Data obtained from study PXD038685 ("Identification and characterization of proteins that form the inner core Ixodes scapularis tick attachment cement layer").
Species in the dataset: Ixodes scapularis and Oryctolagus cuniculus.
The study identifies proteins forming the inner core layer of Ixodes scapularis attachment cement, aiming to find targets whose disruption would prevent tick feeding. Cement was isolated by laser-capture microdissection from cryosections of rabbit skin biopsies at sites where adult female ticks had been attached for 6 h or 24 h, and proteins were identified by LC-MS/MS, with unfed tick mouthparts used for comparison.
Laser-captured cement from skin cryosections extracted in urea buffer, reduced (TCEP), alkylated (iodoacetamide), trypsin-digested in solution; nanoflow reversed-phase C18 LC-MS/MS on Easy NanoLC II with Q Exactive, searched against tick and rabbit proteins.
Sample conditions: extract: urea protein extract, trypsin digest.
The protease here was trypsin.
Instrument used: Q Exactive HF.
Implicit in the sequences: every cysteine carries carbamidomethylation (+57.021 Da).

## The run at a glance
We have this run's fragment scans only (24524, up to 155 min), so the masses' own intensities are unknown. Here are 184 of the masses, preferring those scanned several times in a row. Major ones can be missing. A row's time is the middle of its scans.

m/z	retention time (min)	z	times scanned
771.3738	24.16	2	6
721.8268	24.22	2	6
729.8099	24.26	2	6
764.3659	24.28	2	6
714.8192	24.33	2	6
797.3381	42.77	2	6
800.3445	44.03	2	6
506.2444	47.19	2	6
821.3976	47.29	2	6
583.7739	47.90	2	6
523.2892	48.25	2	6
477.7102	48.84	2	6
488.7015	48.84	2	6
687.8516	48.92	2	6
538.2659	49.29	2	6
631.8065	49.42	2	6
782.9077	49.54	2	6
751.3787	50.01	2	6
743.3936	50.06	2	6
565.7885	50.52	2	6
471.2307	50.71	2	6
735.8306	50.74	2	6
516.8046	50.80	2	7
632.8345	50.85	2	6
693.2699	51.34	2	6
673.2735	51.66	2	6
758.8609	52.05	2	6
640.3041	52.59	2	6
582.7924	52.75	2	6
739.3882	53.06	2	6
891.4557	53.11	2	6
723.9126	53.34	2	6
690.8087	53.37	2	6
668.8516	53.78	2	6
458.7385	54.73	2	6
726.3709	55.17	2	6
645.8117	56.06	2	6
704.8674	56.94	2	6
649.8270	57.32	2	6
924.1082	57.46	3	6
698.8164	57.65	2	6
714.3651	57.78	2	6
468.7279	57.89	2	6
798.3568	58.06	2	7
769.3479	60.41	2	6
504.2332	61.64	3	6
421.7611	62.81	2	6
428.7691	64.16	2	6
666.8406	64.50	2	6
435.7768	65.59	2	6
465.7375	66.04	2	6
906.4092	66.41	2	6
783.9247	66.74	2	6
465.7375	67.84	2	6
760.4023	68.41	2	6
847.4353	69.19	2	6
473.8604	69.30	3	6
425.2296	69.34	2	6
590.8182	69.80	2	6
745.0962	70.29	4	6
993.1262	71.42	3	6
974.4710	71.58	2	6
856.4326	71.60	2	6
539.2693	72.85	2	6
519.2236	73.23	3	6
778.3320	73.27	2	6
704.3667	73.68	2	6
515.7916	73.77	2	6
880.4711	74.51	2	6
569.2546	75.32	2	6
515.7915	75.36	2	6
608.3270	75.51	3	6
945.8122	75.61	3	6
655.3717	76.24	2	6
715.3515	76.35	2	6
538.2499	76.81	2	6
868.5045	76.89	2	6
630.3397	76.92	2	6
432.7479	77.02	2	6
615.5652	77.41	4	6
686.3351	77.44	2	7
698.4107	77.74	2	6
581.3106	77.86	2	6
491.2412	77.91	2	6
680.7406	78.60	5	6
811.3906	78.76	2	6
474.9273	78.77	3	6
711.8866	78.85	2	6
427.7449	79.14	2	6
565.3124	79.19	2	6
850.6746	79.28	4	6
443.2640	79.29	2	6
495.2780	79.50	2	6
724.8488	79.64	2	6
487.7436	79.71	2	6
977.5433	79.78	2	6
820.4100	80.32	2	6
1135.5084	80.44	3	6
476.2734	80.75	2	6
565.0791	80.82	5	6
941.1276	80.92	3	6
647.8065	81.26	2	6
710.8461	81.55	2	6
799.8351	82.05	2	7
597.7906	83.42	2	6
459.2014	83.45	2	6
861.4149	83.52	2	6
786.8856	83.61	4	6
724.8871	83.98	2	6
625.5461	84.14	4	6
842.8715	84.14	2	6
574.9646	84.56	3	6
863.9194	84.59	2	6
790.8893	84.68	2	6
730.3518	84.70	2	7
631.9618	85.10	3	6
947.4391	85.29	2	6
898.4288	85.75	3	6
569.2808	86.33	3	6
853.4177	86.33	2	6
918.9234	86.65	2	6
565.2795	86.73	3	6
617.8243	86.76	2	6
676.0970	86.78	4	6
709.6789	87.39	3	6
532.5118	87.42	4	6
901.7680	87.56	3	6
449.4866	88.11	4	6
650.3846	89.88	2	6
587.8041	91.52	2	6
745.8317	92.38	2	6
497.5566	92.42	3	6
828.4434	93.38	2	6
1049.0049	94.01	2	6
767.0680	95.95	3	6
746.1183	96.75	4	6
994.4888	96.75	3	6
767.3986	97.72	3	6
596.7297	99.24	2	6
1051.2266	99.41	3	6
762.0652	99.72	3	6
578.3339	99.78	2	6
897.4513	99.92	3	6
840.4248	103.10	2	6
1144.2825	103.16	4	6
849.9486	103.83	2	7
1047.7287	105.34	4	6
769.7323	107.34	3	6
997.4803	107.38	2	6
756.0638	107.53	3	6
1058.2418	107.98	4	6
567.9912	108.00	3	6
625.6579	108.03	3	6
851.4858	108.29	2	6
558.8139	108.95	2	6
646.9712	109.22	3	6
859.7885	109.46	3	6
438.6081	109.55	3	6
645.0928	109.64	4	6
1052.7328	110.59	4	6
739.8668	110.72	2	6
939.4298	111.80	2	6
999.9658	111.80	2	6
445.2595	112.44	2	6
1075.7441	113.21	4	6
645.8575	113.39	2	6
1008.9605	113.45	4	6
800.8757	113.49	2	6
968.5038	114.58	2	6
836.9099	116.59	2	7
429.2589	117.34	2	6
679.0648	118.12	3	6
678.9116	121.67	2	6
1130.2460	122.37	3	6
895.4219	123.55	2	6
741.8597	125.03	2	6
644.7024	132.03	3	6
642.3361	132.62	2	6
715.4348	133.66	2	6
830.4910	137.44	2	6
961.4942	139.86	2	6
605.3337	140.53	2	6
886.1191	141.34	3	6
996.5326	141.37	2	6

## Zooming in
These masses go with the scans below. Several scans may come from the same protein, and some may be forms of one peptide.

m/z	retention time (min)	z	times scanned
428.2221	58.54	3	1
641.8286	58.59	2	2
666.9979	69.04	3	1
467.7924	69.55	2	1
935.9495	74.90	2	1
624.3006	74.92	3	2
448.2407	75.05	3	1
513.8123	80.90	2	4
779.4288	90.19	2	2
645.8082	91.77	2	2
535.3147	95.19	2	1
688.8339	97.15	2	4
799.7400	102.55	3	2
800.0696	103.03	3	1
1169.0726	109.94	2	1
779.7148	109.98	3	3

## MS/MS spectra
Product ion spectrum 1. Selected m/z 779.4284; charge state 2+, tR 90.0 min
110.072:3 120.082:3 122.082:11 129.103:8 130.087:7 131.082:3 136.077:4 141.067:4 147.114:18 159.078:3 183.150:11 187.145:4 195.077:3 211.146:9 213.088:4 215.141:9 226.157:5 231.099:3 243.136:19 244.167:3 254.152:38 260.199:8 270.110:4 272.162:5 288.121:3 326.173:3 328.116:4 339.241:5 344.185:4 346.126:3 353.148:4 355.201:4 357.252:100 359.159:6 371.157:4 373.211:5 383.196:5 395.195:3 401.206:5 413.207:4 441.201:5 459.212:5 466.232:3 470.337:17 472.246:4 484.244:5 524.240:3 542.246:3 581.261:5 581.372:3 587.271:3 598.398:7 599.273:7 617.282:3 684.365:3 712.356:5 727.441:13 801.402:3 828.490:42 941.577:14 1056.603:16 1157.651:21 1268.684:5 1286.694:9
Assigned peaks: 129.103 = y1-H2O | 130.087 = y1-NH3 | 131.082 = a2 | 141.067 = b2-H2O | 147.114 = y1 | 159.078 = b2 | 183.150 = int(IP-CO) | 187.145 = int(TI-CO) | 211.146 = int(IP) | 213.088 = int(ET-H2O) | 215.141 = int(TI) | 231.099 = int(ET) | 243.136 = int(IE) | 244.167 = a3 | 254.152 = b3-H2O | 260.199 = y2 | 272.162 = b3 | 326.173 = int(TIE-H2O) | 328.116 = int(ETD-H2O) | 339.241 = y3-H2O | 344.185 = int(TIE) | 346.126 = int(ETD) | 357.252 = y3 | 359.159 = int(TEQ) | 373.211 = a4 | 383.196 = b4-H2O | 401.206 = b4 | 459.212 = int(IETD) | 470.337 = y4 | 472.246 = int(ITEQ) | 484.244 = b5-H2O | 581.372 = y5-NH3 | 598.398 = y5 | 599.273 = b6-H2O | 617.282 = b6 | 712.356 = b7-H2O | 727.441 = y6 | 828.490 = y7 | 941.577 = y8 | 1056.603 = y9 | 1157.651 = y10 | 1268.684 = y11-H2O | 1286.694 = y11
Top candidate: GTIETDITEQIPLK - 0.99

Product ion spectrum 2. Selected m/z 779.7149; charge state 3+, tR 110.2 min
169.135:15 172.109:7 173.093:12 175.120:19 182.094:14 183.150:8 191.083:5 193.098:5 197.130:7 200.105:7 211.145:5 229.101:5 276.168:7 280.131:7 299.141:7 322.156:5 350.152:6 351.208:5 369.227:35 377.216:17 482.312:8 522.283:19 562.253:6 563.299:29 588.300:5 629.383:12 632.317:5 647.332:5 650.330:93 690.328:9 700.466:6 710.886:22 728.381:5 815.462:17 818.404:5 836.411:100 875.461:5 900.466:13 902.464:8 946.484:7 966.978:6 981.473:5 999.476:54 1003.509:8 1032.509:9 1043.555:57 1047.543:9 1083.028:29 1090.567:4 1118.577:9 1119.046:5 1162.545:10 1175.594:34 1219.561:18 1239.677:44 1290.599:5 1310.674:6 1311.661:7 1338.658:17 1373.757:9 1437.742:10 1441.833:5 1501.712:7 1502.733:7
Assigned peaks: 173.093 = b2 | 175.120 = y1 | 183.150 = int(PI-CO) | 211.145 = int(PI) | 276.168 = y2 | 322.156 = int(YW-CO) | 350.152 = int(YW) | 377.216 = y3 | 563.299 = y4 | 588.300 = b11++ | 632.317 = y5-H2O | 650.330 = y5 | 690.328 = b6 | 818.404 = y6-H2O | 836.411 = y6 | 900.466 = b8 | 902.464 = y14++ | 966.978 = y15++ | 981.473 = y7-H2O | 999.476 = y7 | 1032.509 = y16++ | 1047.543 = b9 | 1083.028 = y17++ | 1118.577 = b10 | 1162.545 = y8 | 1175.594 = b11 | 1219.561 = y9 | 1290.599 = y10 | 1338.658 = b12 | 1501.712 = b13
Top candidate: TATMERPIFAGYYWSWTTR - 0.99

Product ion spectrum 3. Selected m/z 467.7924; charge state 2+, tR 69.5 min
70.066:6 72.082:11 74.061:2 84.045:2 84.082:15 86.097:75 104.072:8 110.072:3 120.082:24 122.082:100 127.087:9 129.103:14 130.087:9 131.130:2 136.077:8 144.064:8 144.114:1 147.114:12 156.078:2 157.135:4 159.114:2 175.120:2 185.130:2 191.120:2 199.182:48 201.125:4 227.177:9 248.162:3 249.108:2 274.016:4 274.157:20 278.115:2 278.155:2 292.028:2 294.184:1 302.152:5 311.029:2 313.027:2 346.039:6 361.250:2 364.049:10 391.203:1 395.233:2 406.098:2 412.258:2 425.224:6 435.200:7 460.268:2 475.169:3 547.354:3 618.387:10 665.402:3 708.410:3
Assigned peaks: none
Top candidate: unknown

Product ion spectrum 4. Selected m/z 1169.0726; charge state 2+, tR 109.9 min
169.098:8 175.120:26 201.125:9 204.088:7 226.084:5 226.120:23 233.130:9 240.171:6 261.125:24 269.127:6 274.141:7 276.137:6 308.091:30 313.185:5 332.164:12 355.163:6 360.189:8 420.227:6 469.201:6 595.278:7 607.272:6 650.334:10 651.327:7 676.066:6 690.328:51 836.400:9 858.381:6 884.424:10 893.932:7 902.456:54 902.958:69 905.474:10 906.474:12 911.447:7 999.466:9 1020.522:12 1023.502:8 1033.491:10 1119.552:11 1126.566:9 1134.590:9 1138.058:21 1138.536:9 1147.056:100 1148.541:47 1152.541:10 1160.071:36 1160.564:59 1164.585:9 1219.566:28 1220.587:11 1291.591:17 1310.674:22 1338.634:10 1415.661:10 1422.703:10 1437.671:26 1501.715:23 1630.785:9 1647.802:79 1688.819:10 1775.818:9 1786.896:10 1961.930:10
Same neutral mass as scan 2, in a different charge state and at about the same time. Recurring here: scan 2's b12, b13, y1, y5, y6, y7, y9 and y14++.
Assigned peaks: 175.120 = y1 | 274.141 = b3 | 276.137 = int(FAG) | 360.189 = y3-NH3 | 650.334 = y5 | 690.328 = b6 | 836.400 = y6 | 893.932 = y14-NH3++ | 902.456 = y14++ | 902.958 = y14++ isotope | 999.466 = y7 | 1023.502 = y16-H2O++ | 1160.071 = parent-H2O++ | 1160.564 = parent-NH3++ | 1219.566 = y9 | 1338.634 = b12 | 1437.671 = y11 | 1501.715 = b13 | 1630.785 = y13-NH3 | 1647.802 = y13 | 1786.896 = y14-NH3
Top candidate: TATMERPIFAGYYWSWTTR - 0.99

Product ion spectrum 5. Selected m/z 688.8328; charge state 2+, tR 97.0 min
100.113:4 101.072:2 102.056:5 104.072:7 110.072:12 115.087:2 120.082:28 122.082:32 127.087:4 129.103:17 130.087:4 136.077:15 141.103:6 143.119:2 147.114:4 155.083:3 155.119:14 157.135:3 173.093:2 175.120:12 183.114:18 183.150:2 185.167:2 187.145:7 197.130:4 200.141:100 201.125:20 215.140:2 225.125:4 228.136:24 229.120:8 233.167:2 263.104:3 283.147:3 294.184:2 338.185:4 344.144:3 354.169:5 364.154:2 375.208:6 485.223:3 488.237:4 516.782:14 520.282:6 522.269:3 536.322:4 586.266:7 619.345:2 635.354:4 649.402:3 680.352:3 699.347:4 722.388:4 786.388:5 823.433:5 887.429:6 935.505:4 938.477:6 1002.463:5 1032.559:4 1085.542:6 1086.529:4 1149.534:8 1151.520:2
Assigned peaks: 120.082 = immonium F | 136.077 = immonium Y | 175.120 = y1 | 183.114 = int(SL-H2O) | 187.145 = int(LT-CO) | 197.130 = int(LT-H2O) | 200.141 = a2 | 201.125 = int(SL) | 215.140 = int(LT) | 228.136 = b2 | 263.104 = int(FD) | 338.185 = y2 | 364.154 = int(FDT) | 375.208 = b3 | 485.223 = y3 | 522.269 = y4-CH4SO | 586.266 = y4 | 635.354 = y5-CH4SO | 699.347 = y5 | 722.388 = y6-CH4SO | 786.388 = y6 | 823.433 = y7-CH4SO | 887.429 = y7 | 1002.463 = y8 | 1149.534 = y9
Top candidate: NIFDTSLTM[+15.9949]YR - 0.99

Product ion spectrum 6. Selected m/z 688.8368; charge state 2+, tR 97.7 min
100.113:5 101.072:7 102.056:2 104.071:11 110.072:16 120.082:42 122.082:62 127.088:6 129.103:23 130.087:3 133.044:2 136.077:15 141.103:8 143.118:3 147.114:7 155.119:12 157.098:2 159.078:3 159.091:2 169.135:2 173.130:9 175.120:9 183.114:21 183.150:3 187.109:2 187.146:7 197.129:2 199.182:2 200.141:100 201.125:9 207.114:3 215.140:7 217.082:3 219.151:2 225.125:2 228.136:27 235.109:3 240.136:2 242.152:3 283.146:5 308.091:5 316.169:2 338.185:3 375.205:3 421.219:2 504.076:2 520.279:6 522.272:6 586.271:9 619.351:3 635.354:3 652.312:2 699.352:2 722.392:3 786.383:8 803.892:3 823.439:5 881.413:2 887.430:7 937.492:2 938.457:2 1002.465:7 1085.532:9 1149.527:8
Same precursor as scan 5. Recurring here: scan 5's y1, y2, y4, y5, y6, y7, y8 and y9.
Assigned peaks: 120.082 = immonium F | 136.077 = immonium Y | 173.130 = int(SL-CO) | 175.120 = y1 | 183.114 = int(SL-H2O) | 187.146 = int(LT-CO) | 197.129 = int(LT-H2O) | 200.141 = a2 | 201.125 = int(SL) | 215.140 = int(LT) | 217.082 = int(DT) | 228.136 = b2 | 338.185 = y2 | 375.205 = b3 | 421.219 = y3-CH4SO | 522.272 = y4-CH4SO | 586.271 = y4 | 635.354 = y5-CH4SO | 699.352 = y5 | 722.392 = y6-CH4SO | 786.383 = y6 | 823.439 = y7-CH4SO | 887.430 = y7 | 1002.465 = y8 | 1085.532 = y9-CH4SO | 1149.527 = y9
Top candidate: NIFDTSLTM[+15.9949]YR - 0.99

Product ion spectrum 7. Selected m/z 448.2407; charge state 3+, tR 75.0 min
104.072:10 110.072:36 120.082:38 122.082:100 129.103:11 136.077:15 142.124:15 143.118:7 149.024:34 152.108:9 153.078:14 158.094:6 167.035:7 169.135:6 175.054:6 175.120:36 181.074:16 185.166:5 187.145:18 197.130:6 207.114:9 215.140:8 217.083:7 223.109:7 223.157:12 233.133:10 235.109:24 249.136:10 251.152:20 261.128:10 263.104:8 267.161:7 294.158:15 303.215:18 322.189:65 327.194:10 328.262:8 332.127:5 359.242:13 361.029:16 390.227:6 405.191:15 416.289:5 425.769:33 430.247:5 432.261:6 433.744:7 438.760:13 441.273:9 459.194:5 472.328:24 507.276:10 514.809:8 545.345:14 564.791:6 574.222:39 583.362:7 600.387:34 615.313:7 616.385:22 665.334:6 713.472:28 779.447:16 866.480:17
Assigned peaks: 120.082 = immonium F | 136.077 = immonium Y | 158.094 = y1-NH3 | 175.120 = y1 | 187.145 = a2 | 197.130 = b2-H2O | 215.140 = b2 | 303.215 = y2 | 390.227 = y6++ | 432.261 = y3 | 433.744 = y7++ | 507.276 = y8++ | 545.345 = y4 | 564.791 = y9++ | 615.313 = y10++ | 616.385 = y5 | 779.447 = y6 | 866.480 = y7
Top candidate: LTDFSYALEKR - 0.99

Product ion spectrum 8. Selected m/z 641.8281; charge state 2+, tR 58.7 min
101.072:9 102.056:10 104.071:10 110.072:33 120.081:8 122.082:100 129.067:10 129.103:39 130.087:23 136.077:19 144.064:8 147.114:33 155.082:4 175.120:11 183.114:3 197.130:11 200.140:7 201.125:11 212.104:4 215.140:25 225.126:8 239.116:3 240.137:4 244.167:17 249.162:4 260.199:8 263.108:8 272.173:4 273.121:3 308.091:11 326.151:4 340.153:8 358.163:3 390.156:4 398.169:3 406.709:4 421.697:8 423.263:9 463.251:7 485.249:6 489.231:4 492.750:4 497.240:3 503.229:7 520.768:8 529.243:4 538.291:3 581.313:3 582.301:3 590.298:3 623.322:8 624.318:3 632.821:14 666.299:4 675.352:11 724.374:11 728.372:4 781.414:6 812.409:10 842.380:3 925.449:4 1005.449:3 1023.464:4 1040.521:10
Assigned peaks: 102.056 = a1 | 110.072 = immonium H | 129.103 = y1-H2O | 130.087 = y1-NH3 | 136.077 = immonium Y | 147.114 = y1 | 215.140 = a2 | 225.126 = b2-H2O | 260.199 = y2 | 340.153 = b3-H2O | 358.163 = b3 | 390.156 = int(HHD) | 406.709 = y6++ | 421.697 = b7-H2O++ | 423.263 = y3 | 463.251 = y7++ | 503.229 = b8-H2O++ | 520.768 = y8++ | 529.243 = int(HDYI) | 538.291 = y4 | 590.298 = b5-H2O | 632.821 = parent-H2O++ | 675.352 = y5 | 812.409 = y6 | 842.380 = b7-H2O | 1005.449 = b8-H2O | 1023.464 = b8 | 1040.521 = y8
Top candidate: EIDIHHDYIK - 0.99

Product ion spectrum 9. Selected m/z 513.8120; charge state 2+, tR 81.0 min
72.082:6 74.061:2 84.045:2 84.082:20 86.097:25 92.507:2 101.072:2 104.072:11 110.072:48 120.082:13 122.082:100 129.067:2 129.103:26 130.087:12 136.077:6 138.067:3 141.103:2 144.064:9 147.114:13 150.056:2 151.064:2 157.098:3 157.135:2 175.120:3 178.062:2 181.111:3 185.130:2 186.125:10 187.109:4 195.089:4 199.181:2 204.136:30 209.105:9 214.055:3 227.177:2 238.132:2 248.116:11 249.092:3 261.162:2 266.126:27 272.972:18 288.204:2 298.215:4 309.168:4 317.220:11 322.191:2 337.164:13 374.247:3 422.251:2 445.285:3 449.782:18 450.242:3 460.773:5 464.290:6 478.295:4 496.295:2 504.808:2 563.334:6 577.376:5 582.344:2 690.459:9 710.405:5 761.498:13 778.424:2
Assigned peaks: 84.082 = immonium K-NH3 | 86.097 = immonium L/I | 101.072 = a2 | 110.072 = immonium H | 120.082 = immonium F | 129.067 = b2 | 129.103 = y1-H2O | 130.087 = y1-NH3 | 147.114 = y1 | 157.135 = int(AI-CO) | 181.111 = int(HA-CO) | 185.130 = int(AI) | 186.125 = y2-H2O | 187.109 = y2-NH3 | 195.089 = int(GH) | 199.181 = int(IL-CO) | 204.136 = y2 | 209.105 = int(HA) | 227.177 = int(IL) | 238.132 = a3 | 248.116 = b3-H2O | 261.162 = int(LF) | 266.126 = b3 | 298.215 = int(AIL) | 309.168 = a4 | 317.220 = y3 | 322.191 = int(HAI) | 337.164 = b4 | 374.247 = int(ILF) | 445.285 = int(AILF) | 449.782 = y8++ | 464.290 = y4 | 478.295 = y9++ | 504.808 = parent-H2O++ | 563.334 = b6 | 577.376 = y5 | 690.459 = y6 | 710.405 = b7 | 761.498 = y7
Top candidate: AGHAILFLGK - 0.99

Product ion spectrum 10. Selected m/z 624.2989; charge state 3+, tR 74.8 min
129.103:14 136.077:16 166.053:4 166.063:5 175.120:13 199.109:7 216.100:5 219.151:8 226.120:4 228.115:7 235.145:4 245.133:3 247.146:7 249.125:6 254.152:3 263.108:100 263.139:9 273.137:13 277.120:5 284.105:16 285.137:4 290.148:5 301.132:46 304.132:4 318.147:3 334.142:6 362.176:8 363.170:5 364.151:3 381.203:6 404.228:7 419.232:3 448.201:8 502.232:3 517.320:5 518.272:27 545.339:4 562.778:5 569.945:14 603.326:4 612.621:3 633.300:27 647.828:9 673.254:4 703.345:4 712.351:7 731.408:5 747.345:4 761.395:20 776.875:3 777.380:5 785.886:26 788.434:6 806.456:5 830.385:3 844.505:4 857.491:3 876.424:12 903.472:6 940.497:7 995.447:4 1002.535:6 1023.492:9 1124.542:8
Assigned peaks: 136.077 = immonium Y | 175.120 = y1 | 216.100 = int(NT) | 249.125 = int(TF) | 273.137 = a2 | 277.120 = int(FE) | 285.137 = int(HF) | 301.132 = b2 | 334.142 = int(FEG) | 364.151 = int(TFD) | 381.203 = y7++ | 419.232 = int(GLTF) | 448.201 = b3 | 518.272 = y5 | 562.778 = y10++ | 569.945 = y15+++ | 633.300 = y6 | 647.828 = y12++ | 703.345 = y13-H2O++ | 712.351 = y13++ | 747.345 = b6 | 761.395 = y7 | 776.875 = y14-H2O++ | 777.380 = y14-H2O++ isotope | 785.886 = y14++ | 830.385 = b7-H2O | 876.424 = y8 | 1023.492 = y9 | 1124.542 = y10
Top candidate: YHFEGLTFDKDGNTAR - 0.99

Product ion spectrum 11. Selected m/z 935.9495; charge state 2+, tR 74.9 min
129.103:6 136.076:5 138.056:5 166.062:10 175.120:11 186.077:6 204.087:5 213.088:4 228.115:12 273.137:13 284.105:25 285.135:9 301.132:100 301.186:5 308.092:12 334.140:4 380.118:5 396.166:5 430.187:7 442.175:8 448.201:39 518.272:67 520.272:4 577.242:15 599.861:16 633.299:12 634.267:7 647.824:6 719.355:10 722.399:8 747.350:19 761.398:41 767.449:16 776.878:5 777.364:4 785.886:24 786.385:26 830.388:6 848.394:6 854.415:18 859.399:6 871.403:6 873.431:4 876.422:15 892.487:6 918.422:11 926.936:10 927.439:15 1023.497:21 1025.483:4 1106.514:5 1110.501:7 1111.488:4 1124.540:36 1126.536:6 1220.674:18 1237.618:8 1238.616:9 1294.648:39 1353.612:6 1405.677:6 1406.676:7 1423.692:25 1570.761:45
The same neutral mass as scan 10, in a different charge state and at about the same time. Recurring here: that scan's y5, y6, y7, y8, y9, y10, y12++ and y14++.
Assigned peaks: 136.076 = immonium Y | 175.120 = y1 | 273.137 = a2 | 285.135 = int(HF) | 301.132 = b2 | 334.140 = int(FEG) | 430.187 = b3-H2O | 448.201 = b3 | 518.272 = y5 | 577.242 = b4 | 633.299 = y6 | 634.267 = b5 | 647.824 = y12++ | 719.355 = a6 | 747.350 = b6 | 761.398 = y7 | 776.878 = y14-H2O++ | 777.364 = y14-NH3++ | 785.886 = y14++ | 786.385 = y14++ isotope | 830.388 = b7-H2O | 848.394 = b7 | 854.415 = y15++ | 859.399 = y8-NH3 | 876.422 = y8 | 926.936 = parent-H2O++ | 927.439 = parent-NH3++ | 1023.497 = y9 | 1110.501 = b9 | 1124.540 = y10 | 1237.618 = y11 | 1238.616 = y11 isotope | 1294.648 = y12 | 1353.612 = b11 | 1405.677 = y13-H2O | 1406.676 = y13-NH3 | 1423.692 = y13 | 1570.761 = y14
Top candidate: YHFEGLTFDKDGNTAR - 0.99

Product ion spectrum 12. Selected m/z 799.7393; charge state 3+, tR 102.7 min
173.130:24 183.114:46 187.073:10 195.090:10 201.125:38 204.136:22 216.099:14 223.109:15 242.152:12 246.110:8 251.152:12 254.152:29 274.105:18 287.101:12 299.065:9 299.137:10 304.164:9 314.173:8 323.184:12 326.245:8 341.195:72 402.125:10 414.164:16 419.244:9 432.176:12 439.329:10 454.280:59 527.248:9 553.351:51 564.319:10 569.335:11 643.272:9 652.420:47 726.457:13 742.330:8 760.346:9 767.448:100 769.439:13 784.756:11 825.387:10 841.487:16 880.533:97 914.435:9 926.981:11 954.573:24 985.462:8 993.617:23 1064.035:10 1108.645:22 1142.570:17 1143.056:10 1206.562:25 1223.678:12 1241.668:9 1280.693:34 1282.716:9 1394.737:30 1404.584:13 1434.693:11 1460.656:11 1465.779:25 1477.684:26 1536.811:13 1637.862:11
Assigned peaks: 173.130 = a2 | 183.114 = b2-H2O | 187.073 = int(GE) | 195.090 = int(HG) | 201.125 = b2 | 204.136 = y2 | 216.099 = int(SQ) | 246.110 = int(SAS) | 251.152 = int(LH) | 254.152 = b3-H2O | 274.105 = int(SGE) | 287.101 = int(NGD) | 314.173 = int(DVV) | 323.184 = y3-H2O | 341.195 = y3 | 454.280 = y4 | 527.248 = b6-H2O | 553.351 = y5 | 652.420 = y6 | 760.346 = b8 | 767.448 = y7 | 880.533 = y8 | 914.435 = b10-H2O | 926.981 = y18++ | 985.462 = b11-H2O | 993.617 = y9 | 1108.645 = y10 | 1142.570 = y23++ | 1223.678 = y11 | 1280.693 = y12 | 1394.737 = y13 | 1465.779 = y14 | 1536.811 = y15 | 1637.862 = y16
Top candidate: ISASGESQTAANGDDIIDVVLHGK - 0.99

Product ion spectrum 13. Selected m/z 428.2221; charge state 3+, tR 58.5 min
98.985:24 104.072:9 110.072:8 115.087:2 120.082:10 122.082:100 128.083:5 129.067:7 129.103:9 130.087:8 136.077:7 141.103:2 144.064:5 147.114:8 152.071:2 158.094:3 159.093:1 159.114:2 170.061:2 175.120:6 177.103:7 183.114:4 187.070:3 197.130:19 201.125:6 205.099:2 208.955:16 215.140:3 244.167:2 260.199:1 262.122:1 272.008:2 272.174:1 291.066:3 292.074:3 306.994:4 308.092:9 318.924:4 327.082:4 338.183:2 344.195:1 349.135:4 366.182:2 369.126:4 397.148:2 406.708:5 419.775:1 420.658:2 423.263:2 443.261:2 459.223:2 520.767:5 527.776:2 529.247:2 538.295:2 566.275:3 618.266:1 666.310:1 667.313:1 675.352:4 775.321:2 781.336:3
The same neutral mass as scan 8, in a different charge state and at about the same time. Shared peaks include scan 8's y1, y2, y3, y4, y5, y6++ and y8++.
Assigned peaks: 110.072 = immonium H | 129.103 = y1-H2O | 130.087 = y1-NH3 | 136.077 = immonium Y | 147.114 = y1 | 215.140 = a2 | 260.199 = y2 | 338.183 = y5++ | 406.708 = y6++ | 423.263 = y3 | 520.767 = y8++ | 538.295 = y4 | 675.352 = y5
Top candidate: EIDIHHDYIK - 0.90

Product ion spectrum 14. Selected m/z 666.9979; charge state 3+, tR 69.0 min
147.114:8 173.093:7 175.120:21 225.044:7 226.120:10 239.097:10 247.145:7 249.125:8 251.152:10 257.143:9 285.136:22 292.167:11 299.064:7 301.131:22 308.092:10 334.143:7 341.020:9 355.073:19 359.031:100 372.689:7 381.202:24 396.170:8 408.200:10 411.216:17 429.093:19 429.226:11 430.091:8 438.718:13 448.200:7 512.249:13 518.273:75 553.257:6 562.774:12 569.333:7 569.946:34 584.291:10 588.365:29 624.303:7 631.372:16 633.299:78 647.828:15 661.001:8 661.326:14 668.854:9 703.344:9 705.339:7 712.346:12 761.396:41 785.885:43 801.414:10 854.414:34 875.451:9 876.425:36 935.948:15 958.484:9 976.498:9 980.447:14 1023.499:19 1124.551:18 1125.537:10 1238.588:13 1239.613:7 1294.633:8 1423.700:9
Compared with scan 11, the neutral mass is about 128.09 Da heavier. Recurring here: that scan's y8, y9, y10, y12, y12++, y13, y14++ and y15++. Shifted by that mass: that scan's b2 to 429.226 (b3 here), b4 to 705.339 (b5 here), b6 to 875.451 (b7 here), b7 to 976.498 (b8 here), b9 to 1238.588 (b10 here).
Assigned peaks: 173.093 = int(TA) | 175.120 = y1 | 249.125 = int(TF) | 257.143 = int(HF-CO) | 285.136 = int(HF) | 292.167 = b2 | 301.131 = int(YH) | 334.143 = int(FEG) | 372.689 = y7-NH3++ | 381.202 = y7++ | 411.216 = b3-H2O | 429.226 = b3 | 438.718 = y8++ | 448.200 = int(YHF) | 512.249 = y9++ | 518.273 = y5 | 562.774 = y10++ | 569.946 = y15+++ | 624.303 = y16+++ | 633.299 = y6 | 647.828 = y12++ | 661.001 = parent-H2O+++ | 661.326 = parent-NH3+++ | 703.344 = y13-H2O++ | 705.339 = b5 | 712.346 = y13++ | 761.396 = y7 | 785.885 = y14++ | 854.414 = y15++ | 875.451 = b7 | 876.425 = y8 | 935.948 = y16++ | 958.484 = b8-H2O | 976.498 = b8 | 1023.499 = y9 | 1124.551 = y10 | 1238.588 = b10 | 1294.633 = y12 | 1423.700 = y13
Top candidate: KYHFEGLTFDKDGNTAR - 0.99

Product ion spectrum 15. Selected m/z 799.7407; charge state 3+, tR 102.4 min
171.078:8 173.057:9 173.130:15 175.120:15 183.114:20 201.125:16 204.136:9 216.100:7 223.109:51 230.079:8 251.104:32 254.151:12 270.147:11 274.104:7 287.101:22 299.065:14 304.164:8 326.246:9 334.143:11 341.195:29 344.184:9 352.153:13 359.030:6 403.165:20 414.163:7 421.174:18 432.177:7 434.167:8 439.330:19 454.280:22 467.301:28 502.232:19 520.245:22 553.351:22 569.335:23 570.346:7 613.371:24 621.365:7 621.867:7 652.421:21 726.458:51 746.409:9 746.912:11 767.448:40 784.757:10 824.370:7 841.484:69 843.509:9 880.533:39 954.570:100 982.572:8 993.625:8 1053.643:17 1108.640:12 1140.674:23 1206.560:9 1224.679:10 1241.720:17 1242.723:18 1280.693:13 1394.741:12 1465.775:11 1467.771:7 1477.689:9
The same precursor as scan 12 and at about the same time. The peaks in common include that scan's y6, y7, y8, y9, y10, y12, y13 and y14.
Assigned peaks: 173.130 = a2 | 183.114 = b2-H2O | 201.125 = b2 | 204.136 = y2 | 216.100 = int(ASG) | 254.151 = b3-H2O | 274.104 = int(SGE) | 287.101 = int(NGD) | 341.195 = y3 | 454.280 = y4 | 553.351 = y5 | 652.421 = y6 | 767.448 = y7 | 880.533 = y8 | 993.625 = y9 | 1108.640 = y10 | 1280.693 = y12 | 1394.741 = y13 | 1465.775 = y14
Top candidate: ISASGESQTAANGDDIIDVVLHGK - 0.99

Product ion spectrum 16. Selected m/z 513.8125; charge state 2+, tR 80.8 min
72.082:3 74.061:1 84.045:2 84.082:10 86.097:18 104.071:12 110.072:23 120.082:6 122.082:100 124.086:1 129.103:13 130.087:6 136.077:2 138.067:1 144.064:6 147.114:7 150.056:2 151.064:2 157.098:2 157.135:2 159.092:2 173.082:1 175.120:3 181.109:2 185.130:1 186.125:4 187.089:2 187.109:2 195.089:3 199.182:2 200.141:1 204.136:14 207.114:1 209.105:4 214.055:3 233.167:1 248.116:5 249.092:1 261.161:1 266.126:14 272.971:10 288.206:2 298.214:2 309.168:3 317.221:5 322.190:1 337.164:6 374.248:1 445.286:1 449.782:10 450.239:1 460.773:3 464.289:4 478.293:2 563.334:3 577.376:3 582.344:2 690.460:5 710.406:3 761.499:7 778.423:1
Same precursor as scan 9 and at about the same time. Recurring here: scan 9's y2, y3, y4, y5, y6, y7, y8++ and y9++.
Assigned peaks: 84.082 = immonium K-NH3 | 86.097 = immonium L/I | 110.072 = immonium H | 120.082 = immonium F | 129.103 = y1-H2O | 130.087 = y1-NH3 | 147.114 = y1 | 186.125 = y2-H2O | 187.109 = y2-NH3 | 204.136 = y2 | 248.116 = b3-H2O | 266.126 = b3 | 298.214 = int(AIL) | 309.168 = a4 | 317.221 = y3 | 322.190 = int(HAI) | 337.164 = b4 | 374.248 = int(ILF) | 445.286 = int(AILF) | 449.782 = y8++ | 464.289 = y4 | 478.293 = y9++ | 563.334 = b6 | 577.376 = y5 | 690.460 = y6 | 710.406 = b7 | 761.499 = y7
Top candidate: AGHAILFLGK - 0.99

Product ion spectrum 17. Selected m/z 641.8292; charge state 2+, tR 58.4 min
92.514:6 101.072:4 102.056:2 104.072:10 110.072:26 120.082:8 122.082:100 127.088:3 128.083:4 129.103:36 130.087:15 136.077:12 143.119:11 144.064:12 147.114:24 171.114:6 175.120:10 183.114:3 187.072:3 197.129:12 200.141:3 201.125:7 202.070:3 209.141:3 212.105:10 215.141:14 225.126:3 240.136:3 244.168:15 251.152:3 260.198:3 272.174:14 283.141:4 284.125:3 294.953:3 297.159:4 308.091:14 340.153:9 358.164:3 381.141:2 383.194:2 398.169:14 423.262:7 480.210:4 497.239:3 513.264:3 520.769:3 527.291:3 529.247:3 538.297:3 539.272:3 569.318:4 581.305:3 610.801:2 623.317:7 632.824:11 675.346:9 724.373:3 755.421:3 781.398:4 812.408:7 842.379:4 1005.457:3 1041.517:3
The same neutral mass as scan 13, at another charge and at about the same time. Shared peaks include scan 13's y1, y2, y3, y4, y5 and y8++.
Assigned peaks: 102.056 = a1 | 110.072 = immonium H | 129.103 = y1-H2O | 130.087 = y1-NH3 | 136.077 = immonium Y | 147.114 = y1 | 215.141 = a2 | 225.126 = b2-H2O | 260.198 = y2 | 340.153 = b3-H2O | 358.164 = b3 | 423.262 = y3 | 520.769 = y8++ | 529.247 = int(HDYI) | 538.297 = y4 | 632.824 = parent-H2O++ | 675.346 = y5 | 812.408 = y6 | 842.379 = b7-H2O | 1005.457 = b8-H2O
Top candidate: EIDIHHDYIK - 0.99

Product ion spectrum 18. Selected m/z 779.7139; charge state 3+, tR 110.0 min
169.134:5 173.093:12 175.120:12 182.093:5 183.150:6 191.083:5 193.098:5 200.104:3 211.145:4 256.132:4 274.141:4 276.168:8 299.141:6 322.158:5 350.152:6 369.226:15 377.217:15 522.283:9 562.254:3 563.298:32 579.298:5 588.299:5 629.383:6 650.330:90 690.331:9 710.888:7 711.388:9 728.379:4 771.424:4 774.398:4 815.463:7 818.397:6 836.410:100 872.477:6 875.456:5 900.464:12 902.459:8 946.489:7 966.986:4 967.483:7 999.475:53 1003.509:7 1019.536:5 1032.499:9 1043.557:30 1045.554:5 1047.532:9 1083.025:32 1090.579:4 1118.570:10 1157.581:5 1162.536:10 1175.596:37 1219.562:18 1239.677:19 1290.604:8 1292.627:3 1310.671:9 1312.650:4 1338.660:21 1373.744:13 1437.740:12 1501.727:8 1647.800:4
The same precursor as scan 2 and at about the same time. Recurring here: scan 2's y7, y8, y9, y10, y14++, y15++, y16++ and y17++.
Assigned peaks: 173.093 = b2 | 175.120 = y1 | 183.150 = int(PI-CO) | 211.145 = int(PI) | 256.132 = b3-H2O | 274.141 = b3 | 276.168 = y2 | 322.158 = int(YW-CO) | 350.152 = int(YW) | 377.217 = y3 | 563.298 = y4 | 579.298 = b11-H2O++ | 588.299 = b11++ | 650.330 = y5 | 690.331 = b6 | 818.397 = y6-H2O | 836.410 = y6 | 872.477 = a8 | 900.464 = b8 | 902.459 = y14++ | 966.986 = y15++ | 967.483 = y15++ isotope | 999.475 = y7 | 1019.536 = a9 | 1032.499 = y16++ | 1047.532 = b9 | 1083.025 = y17++ | 1090.579 = a10 | 1118.570 = b10 | 1157.581 = b11-H2O | 1162.536 = y8 | 1175.596 = b11 | 1219.562 = y9 | 1290.604 = y10 | 1310.671 = a12 | 1338.660 = b12 | 1501.727 = b13 | 1647.800 = y13
Top candidate: TATMERPIFAGYYWSWTTR - 0.99

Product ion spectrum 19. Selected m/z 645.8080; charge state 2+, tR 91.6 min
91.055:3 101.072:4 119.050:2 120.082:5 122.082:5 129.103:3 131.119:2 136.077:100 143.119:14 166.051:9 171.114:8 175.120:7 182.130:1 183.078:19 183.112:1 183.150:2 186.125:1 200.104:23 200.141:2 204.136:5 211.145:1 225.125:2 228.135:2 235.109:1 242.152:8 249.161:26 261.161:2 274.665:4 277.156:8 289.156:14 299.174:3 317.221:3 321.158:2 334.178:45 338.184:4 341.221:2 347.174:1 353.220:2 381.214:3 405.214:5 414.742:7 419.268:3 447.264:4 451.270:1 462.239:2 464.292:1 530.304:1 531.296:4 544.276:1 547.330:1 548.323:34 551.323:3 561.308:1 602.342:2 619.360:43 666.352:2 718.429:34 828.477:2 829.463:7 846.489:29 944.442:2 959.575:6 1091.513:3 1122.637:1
Assigned peaks: 101.072 = immonium Q | 120.082 = immonium F | 129.103 = y1-H2O | 136.077 = immonium Y | 183.078 = b2-NH3 | 186.125 = y2-H2O | 200.104 = b2 | 204.136 = y2 | 317.221 = y3 | 347.174 = b3 | 405.214 = int(SFLG) | 447.264 = y4-NH3 | 464.292 = y4 | 551.323 = y5 | 666.352 = y6 | 944.442 = y8 | 1091.513 = y9
Top candidate: AQFDYDSFLGK - 0.99

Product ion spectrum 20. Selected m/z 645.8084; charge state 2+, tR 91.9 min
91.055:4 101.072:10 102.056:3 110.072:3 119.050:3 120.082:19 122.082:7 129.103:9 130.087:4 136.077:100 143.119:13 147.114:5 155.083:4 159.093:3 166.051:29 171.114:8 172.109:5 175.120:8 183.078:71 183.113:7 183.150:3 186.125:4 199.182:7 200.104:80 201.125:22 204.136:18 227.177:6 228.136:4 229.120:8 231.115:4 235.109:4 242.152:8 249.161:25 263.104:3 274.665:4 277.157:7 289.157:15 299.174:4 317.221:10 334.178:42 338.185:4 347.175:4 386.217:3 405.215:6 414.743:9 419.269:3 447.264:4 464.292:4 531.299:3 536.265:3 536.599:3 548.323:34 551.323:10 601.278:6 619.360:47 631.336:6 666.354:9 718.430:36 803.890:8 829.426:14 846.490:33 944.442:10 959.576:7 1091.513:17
The same precursor as scan 19 and at about the same time. Shared peaks include that scan's b3, y2, y3, y4, y5, y6, y8 and y9.
Assigned peaks: 101.072 = immonium Q | 120.082 = immonium F | 129.103 = y1-H2O | 130.087 = y1-NH3 | 136.077 = immonium Y | 143.119 = int(LG-CO) | 147.114 = y1 | 171.114 = int(LG) | 172.109 = a2 | 183.078 = b2-NH3 | 186.125 = y2-H2O | 200.104 = b2 | 204.136 = y2 | 235.109 = int(SF) | 263.104 = int(FD) | 317.221 = y3 | 347.175 = b3 | 405.215 = int(SFLG) | 447.264 = y4-NH3 | 464.292 = y4 | 551.323 = y5 | 666.354 = y6 | 944.442 = y8 | 1091.513 = y9
Top candidate: AQFDYDSFLGK - 0.99

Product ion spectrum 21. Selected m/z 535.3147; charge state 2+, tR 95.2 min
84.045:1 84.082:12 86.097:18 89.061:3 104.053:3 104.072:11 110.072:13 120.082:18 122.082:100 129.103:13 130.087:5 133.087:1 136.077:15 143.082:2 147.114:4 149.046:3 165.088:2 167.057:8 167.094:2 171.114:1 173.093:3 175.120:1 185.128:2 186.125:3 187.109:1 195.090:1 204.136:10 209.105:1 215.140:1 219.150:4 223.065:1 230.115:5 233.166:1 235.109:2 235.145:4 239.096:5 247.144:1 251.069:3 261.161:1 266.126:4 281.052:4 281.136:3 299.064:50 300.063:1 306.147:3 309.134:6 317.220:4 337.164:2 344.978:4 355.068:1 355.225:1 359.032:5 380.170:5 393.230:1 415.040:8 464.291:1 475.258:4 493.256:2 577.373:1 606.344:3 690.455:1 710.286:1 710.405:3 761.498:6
Compared with scan 16, the neutral mass is about 43.00 Da heavier. Shared peaks include scan 16's y1, y2, y3, y4, y5, y6 and y7. Shifted by that mass: scan 16's b3 to 309.134, b4 to 380.170, b6 to 606.344.
Assigned peaks: 84.082 = immonium K-NH3 | 86.097 = immonium L/I | 110.072 = immonium H | 120.082 = immonium F | 129.103 = y1-H2O | 130.087 = y1-NH3 | 147.114 = y1 | 186.125 = y2-H2O | 187.109 = y2-NH3 | 204.136 = y2 | 266.126 = int(GHA) | 281.136 = a3 | 309.134 = b3 | 317.220 = y3 | 380.170 = b4 | 464.291 = y4 | 493.256 = b5 | 577.373 = y5 | 606.344 = b6 | 690.455 = y6 | 761.498 = y7
Top candidate: [+43.0058]-AGHAILFLGK - 0.70; else something else - 0.30

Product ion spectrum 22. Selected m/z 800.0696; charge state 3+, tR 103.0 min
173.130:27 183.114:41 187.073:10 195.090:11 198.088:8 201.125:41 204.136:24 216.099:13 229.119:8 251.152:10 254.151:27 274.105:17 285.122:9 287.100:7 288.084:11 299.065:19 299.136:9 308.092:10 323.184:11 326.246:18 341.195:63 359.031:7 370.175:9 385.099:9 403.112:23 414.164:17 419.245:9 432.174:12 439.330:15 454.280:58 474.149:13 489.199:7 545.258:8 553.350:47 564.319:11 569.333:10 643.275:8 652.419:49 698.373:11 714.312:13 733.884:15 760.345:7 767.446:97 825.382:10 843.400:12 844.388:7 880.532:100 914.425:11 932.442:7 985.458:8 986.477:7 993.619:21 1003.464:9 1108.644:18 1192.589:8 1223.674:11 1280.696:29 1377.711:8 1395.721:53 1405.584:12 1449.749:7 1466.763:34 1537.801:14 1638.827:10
Relative to scan 15, this peptide measures about 0.99 Da heavier. Recurring here: that scan's y4, y5, y6, y7, y8, y9, y10 and y12. Moved by the same mass: that scan's y13 to 1395.721, y14 to 1466.763.
Assigned peaks: 173.130 = a2 | 183.114 = b2-H2O | 187.073 = int(GE) | 195.090 = int(HG) | 198.088 = int(SQ-H2O) | 201.125 = b2 | 204.136 = y2 | 216.099 = int(SQ) | 229.119 = int(DI) | 251.152 = int(LH) | 254.151 = b3-H2O | 274.105 = int(SGE) | 288.084 = int(N[+0.9840]GD) | 323.184 = y3-H2O | 341.195 = y3 | 403.112 = int(N[+0.9840]GDD) | 454.280 = y4 | 545.258 = b6 | 553.350 = y5 | 652.419 = y6 | 733.884 = y14++ | 760.345 = b8 | 767.446 = y7 | 880.532 = y8 | 914.425 = b10-H2O | 932.442 = b10 | 985.458 = b11-H2O | 993.619 = y9 | 1108.644 = y10 | 1223.674 = y11 | 1280.696 = y12 | 1377.711 = y13-H2O | 1395.721 = y13 | 1405.584 = b15 | 1466.763 = y14 | 1537.801 = y15
Top candidate: ISASGESQTAAN[+0.9840]GDDIIDVVLHGK - 0.99

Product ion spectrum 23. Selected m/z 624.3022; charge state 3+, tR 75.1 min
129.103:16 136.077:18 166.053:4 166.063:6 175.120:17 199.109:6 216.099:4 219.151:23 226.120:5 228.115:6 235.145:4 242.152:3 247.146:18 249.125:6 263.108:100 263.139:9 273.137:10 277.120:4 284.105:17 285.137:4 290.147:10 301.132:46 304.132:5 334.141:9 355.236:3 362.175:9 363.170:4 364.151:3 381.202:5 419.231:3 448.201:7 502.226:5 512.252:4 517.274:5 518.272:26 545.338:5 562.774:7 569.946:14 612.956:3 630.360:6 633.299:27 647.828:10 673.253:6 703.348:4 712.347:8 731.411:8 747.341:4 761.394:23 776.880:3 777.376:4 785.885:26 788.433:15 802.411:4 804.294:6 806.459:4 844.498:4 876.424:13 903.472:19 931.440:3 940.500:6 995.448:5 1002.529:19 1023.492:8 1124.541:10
The same neutral mass as scan 11, in a different charge state and at about the same time. The peaks in common include that scan's y5, y6, y7, y8, y9, y10, y12++ and y14++.
Assigned peaks: 136.077 = immonium Y | 175.120 = y1 | 216.099 = int(NT) | 249.125 = int(TF) | 273.137 = a2 | 277.120 = int(FE) | 285.137 = int(HF) | 301.132 = b2 | 334.141 = int(FEG) | 364.151 = int(TFD) | 381.202 = y7++ | 419.231 = int(GLTF) | 448.201 = b3 | 512.252 = y9++ | 518.272 = y5 | 562.774 = y10++ | 569.946 = y15+++ | 633.299 = y6 | 647.828 = y12++ | 703.348 = y13-H2O++ | 712.347 = y13++ | 761.394 = y7 | 776.880 = y14-H2O++ | 777.376 = y14-NH3++ | 785.885 = y14++ | 876.424 = y8 | 1023.492 = y9 | 1124.541 = y10
Top candidate: YHFEGLTFDKDGNTAR - 0.99

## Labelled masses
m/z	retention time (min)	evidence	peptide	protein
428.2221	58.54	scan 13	EIDIHHDYIK	Putative vitellogenin-b (A0A4D5RKK6)
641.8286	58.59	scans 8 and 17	EIDIHHDYIK	Putative vitellogenin-b (A0A4D5RKK6)
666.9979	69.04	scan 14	KYHFEGLTFDKDGNTAR	Putative vitellogenin-b (A0A4D5RKK6)
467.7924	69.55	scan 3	unknown	-
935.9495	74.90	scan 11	YHFEGLTFDKDGNTAR	Putative vitellogenin-b (A0A4D5RKK6)
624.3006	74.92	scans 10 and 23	YHFEGLTFDKDGNTAR	Putative vitellogenin-b (A0A4D5RKK6)
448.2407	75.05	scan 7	LTDFSYALEKR	Putative vitellogenin-b (A0A4D5RKK6)
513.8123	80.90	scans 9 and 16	AGHAILFLGK	Putative vitellogenin-b (A0A4D5RKK6)
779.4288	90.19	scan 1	GTIETDITEQIPLK	Putative vitellogenin-b (A0A4D5RKK6)
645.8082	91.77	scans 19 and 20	AQFDYDSFLGK	Putative vitellogenin-b (A0A4D5RKK6)
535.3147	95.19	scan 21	[+43.0058]-AGHAILFLGK (uncertain)	Putative vitellogenin-b (A0A4D5RKK6), if the peptide is right
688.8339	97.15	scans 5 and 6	NIFDTSLTM[+15.9949]YR	Putative vitellogenin-b (A0A4D5RKK6)
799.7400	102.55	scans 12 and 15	ISASGESQTAANGDDIIDVVLHGK	Putative vitellogenin-b (A0A4D5RKK6)
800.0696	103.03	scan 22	ISASGESQTAAN[+0.9840]GDDIIDVVLHGK	Putative vitellogenin-b (A0A4D5RKK6)
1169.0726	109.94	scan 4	TATMERPIFAGYYWSWTTR	Putative vitellogenin-b (A0A4D5RKK6)
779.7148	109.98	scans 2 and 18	TATMERPIFAGYYWSWTTR	Putative vitellogenin-b (A0A4D5RKK6)

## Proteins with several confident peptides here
- Scans 1, 2, 4, 5, 6, 7, 8, 9, 10, 11, 12, 13, 14, 15, 16, 17, 18, 19, 20, 22 and 23: 10 peptides of Putative vitellogenin-b (A0A4D5RKK6). These scans cover residues 9-18, 73-86, 128-157, 163-172, 176-210, 224-240 and 268-278 of its 461 residues. Scan 21 may belong here too.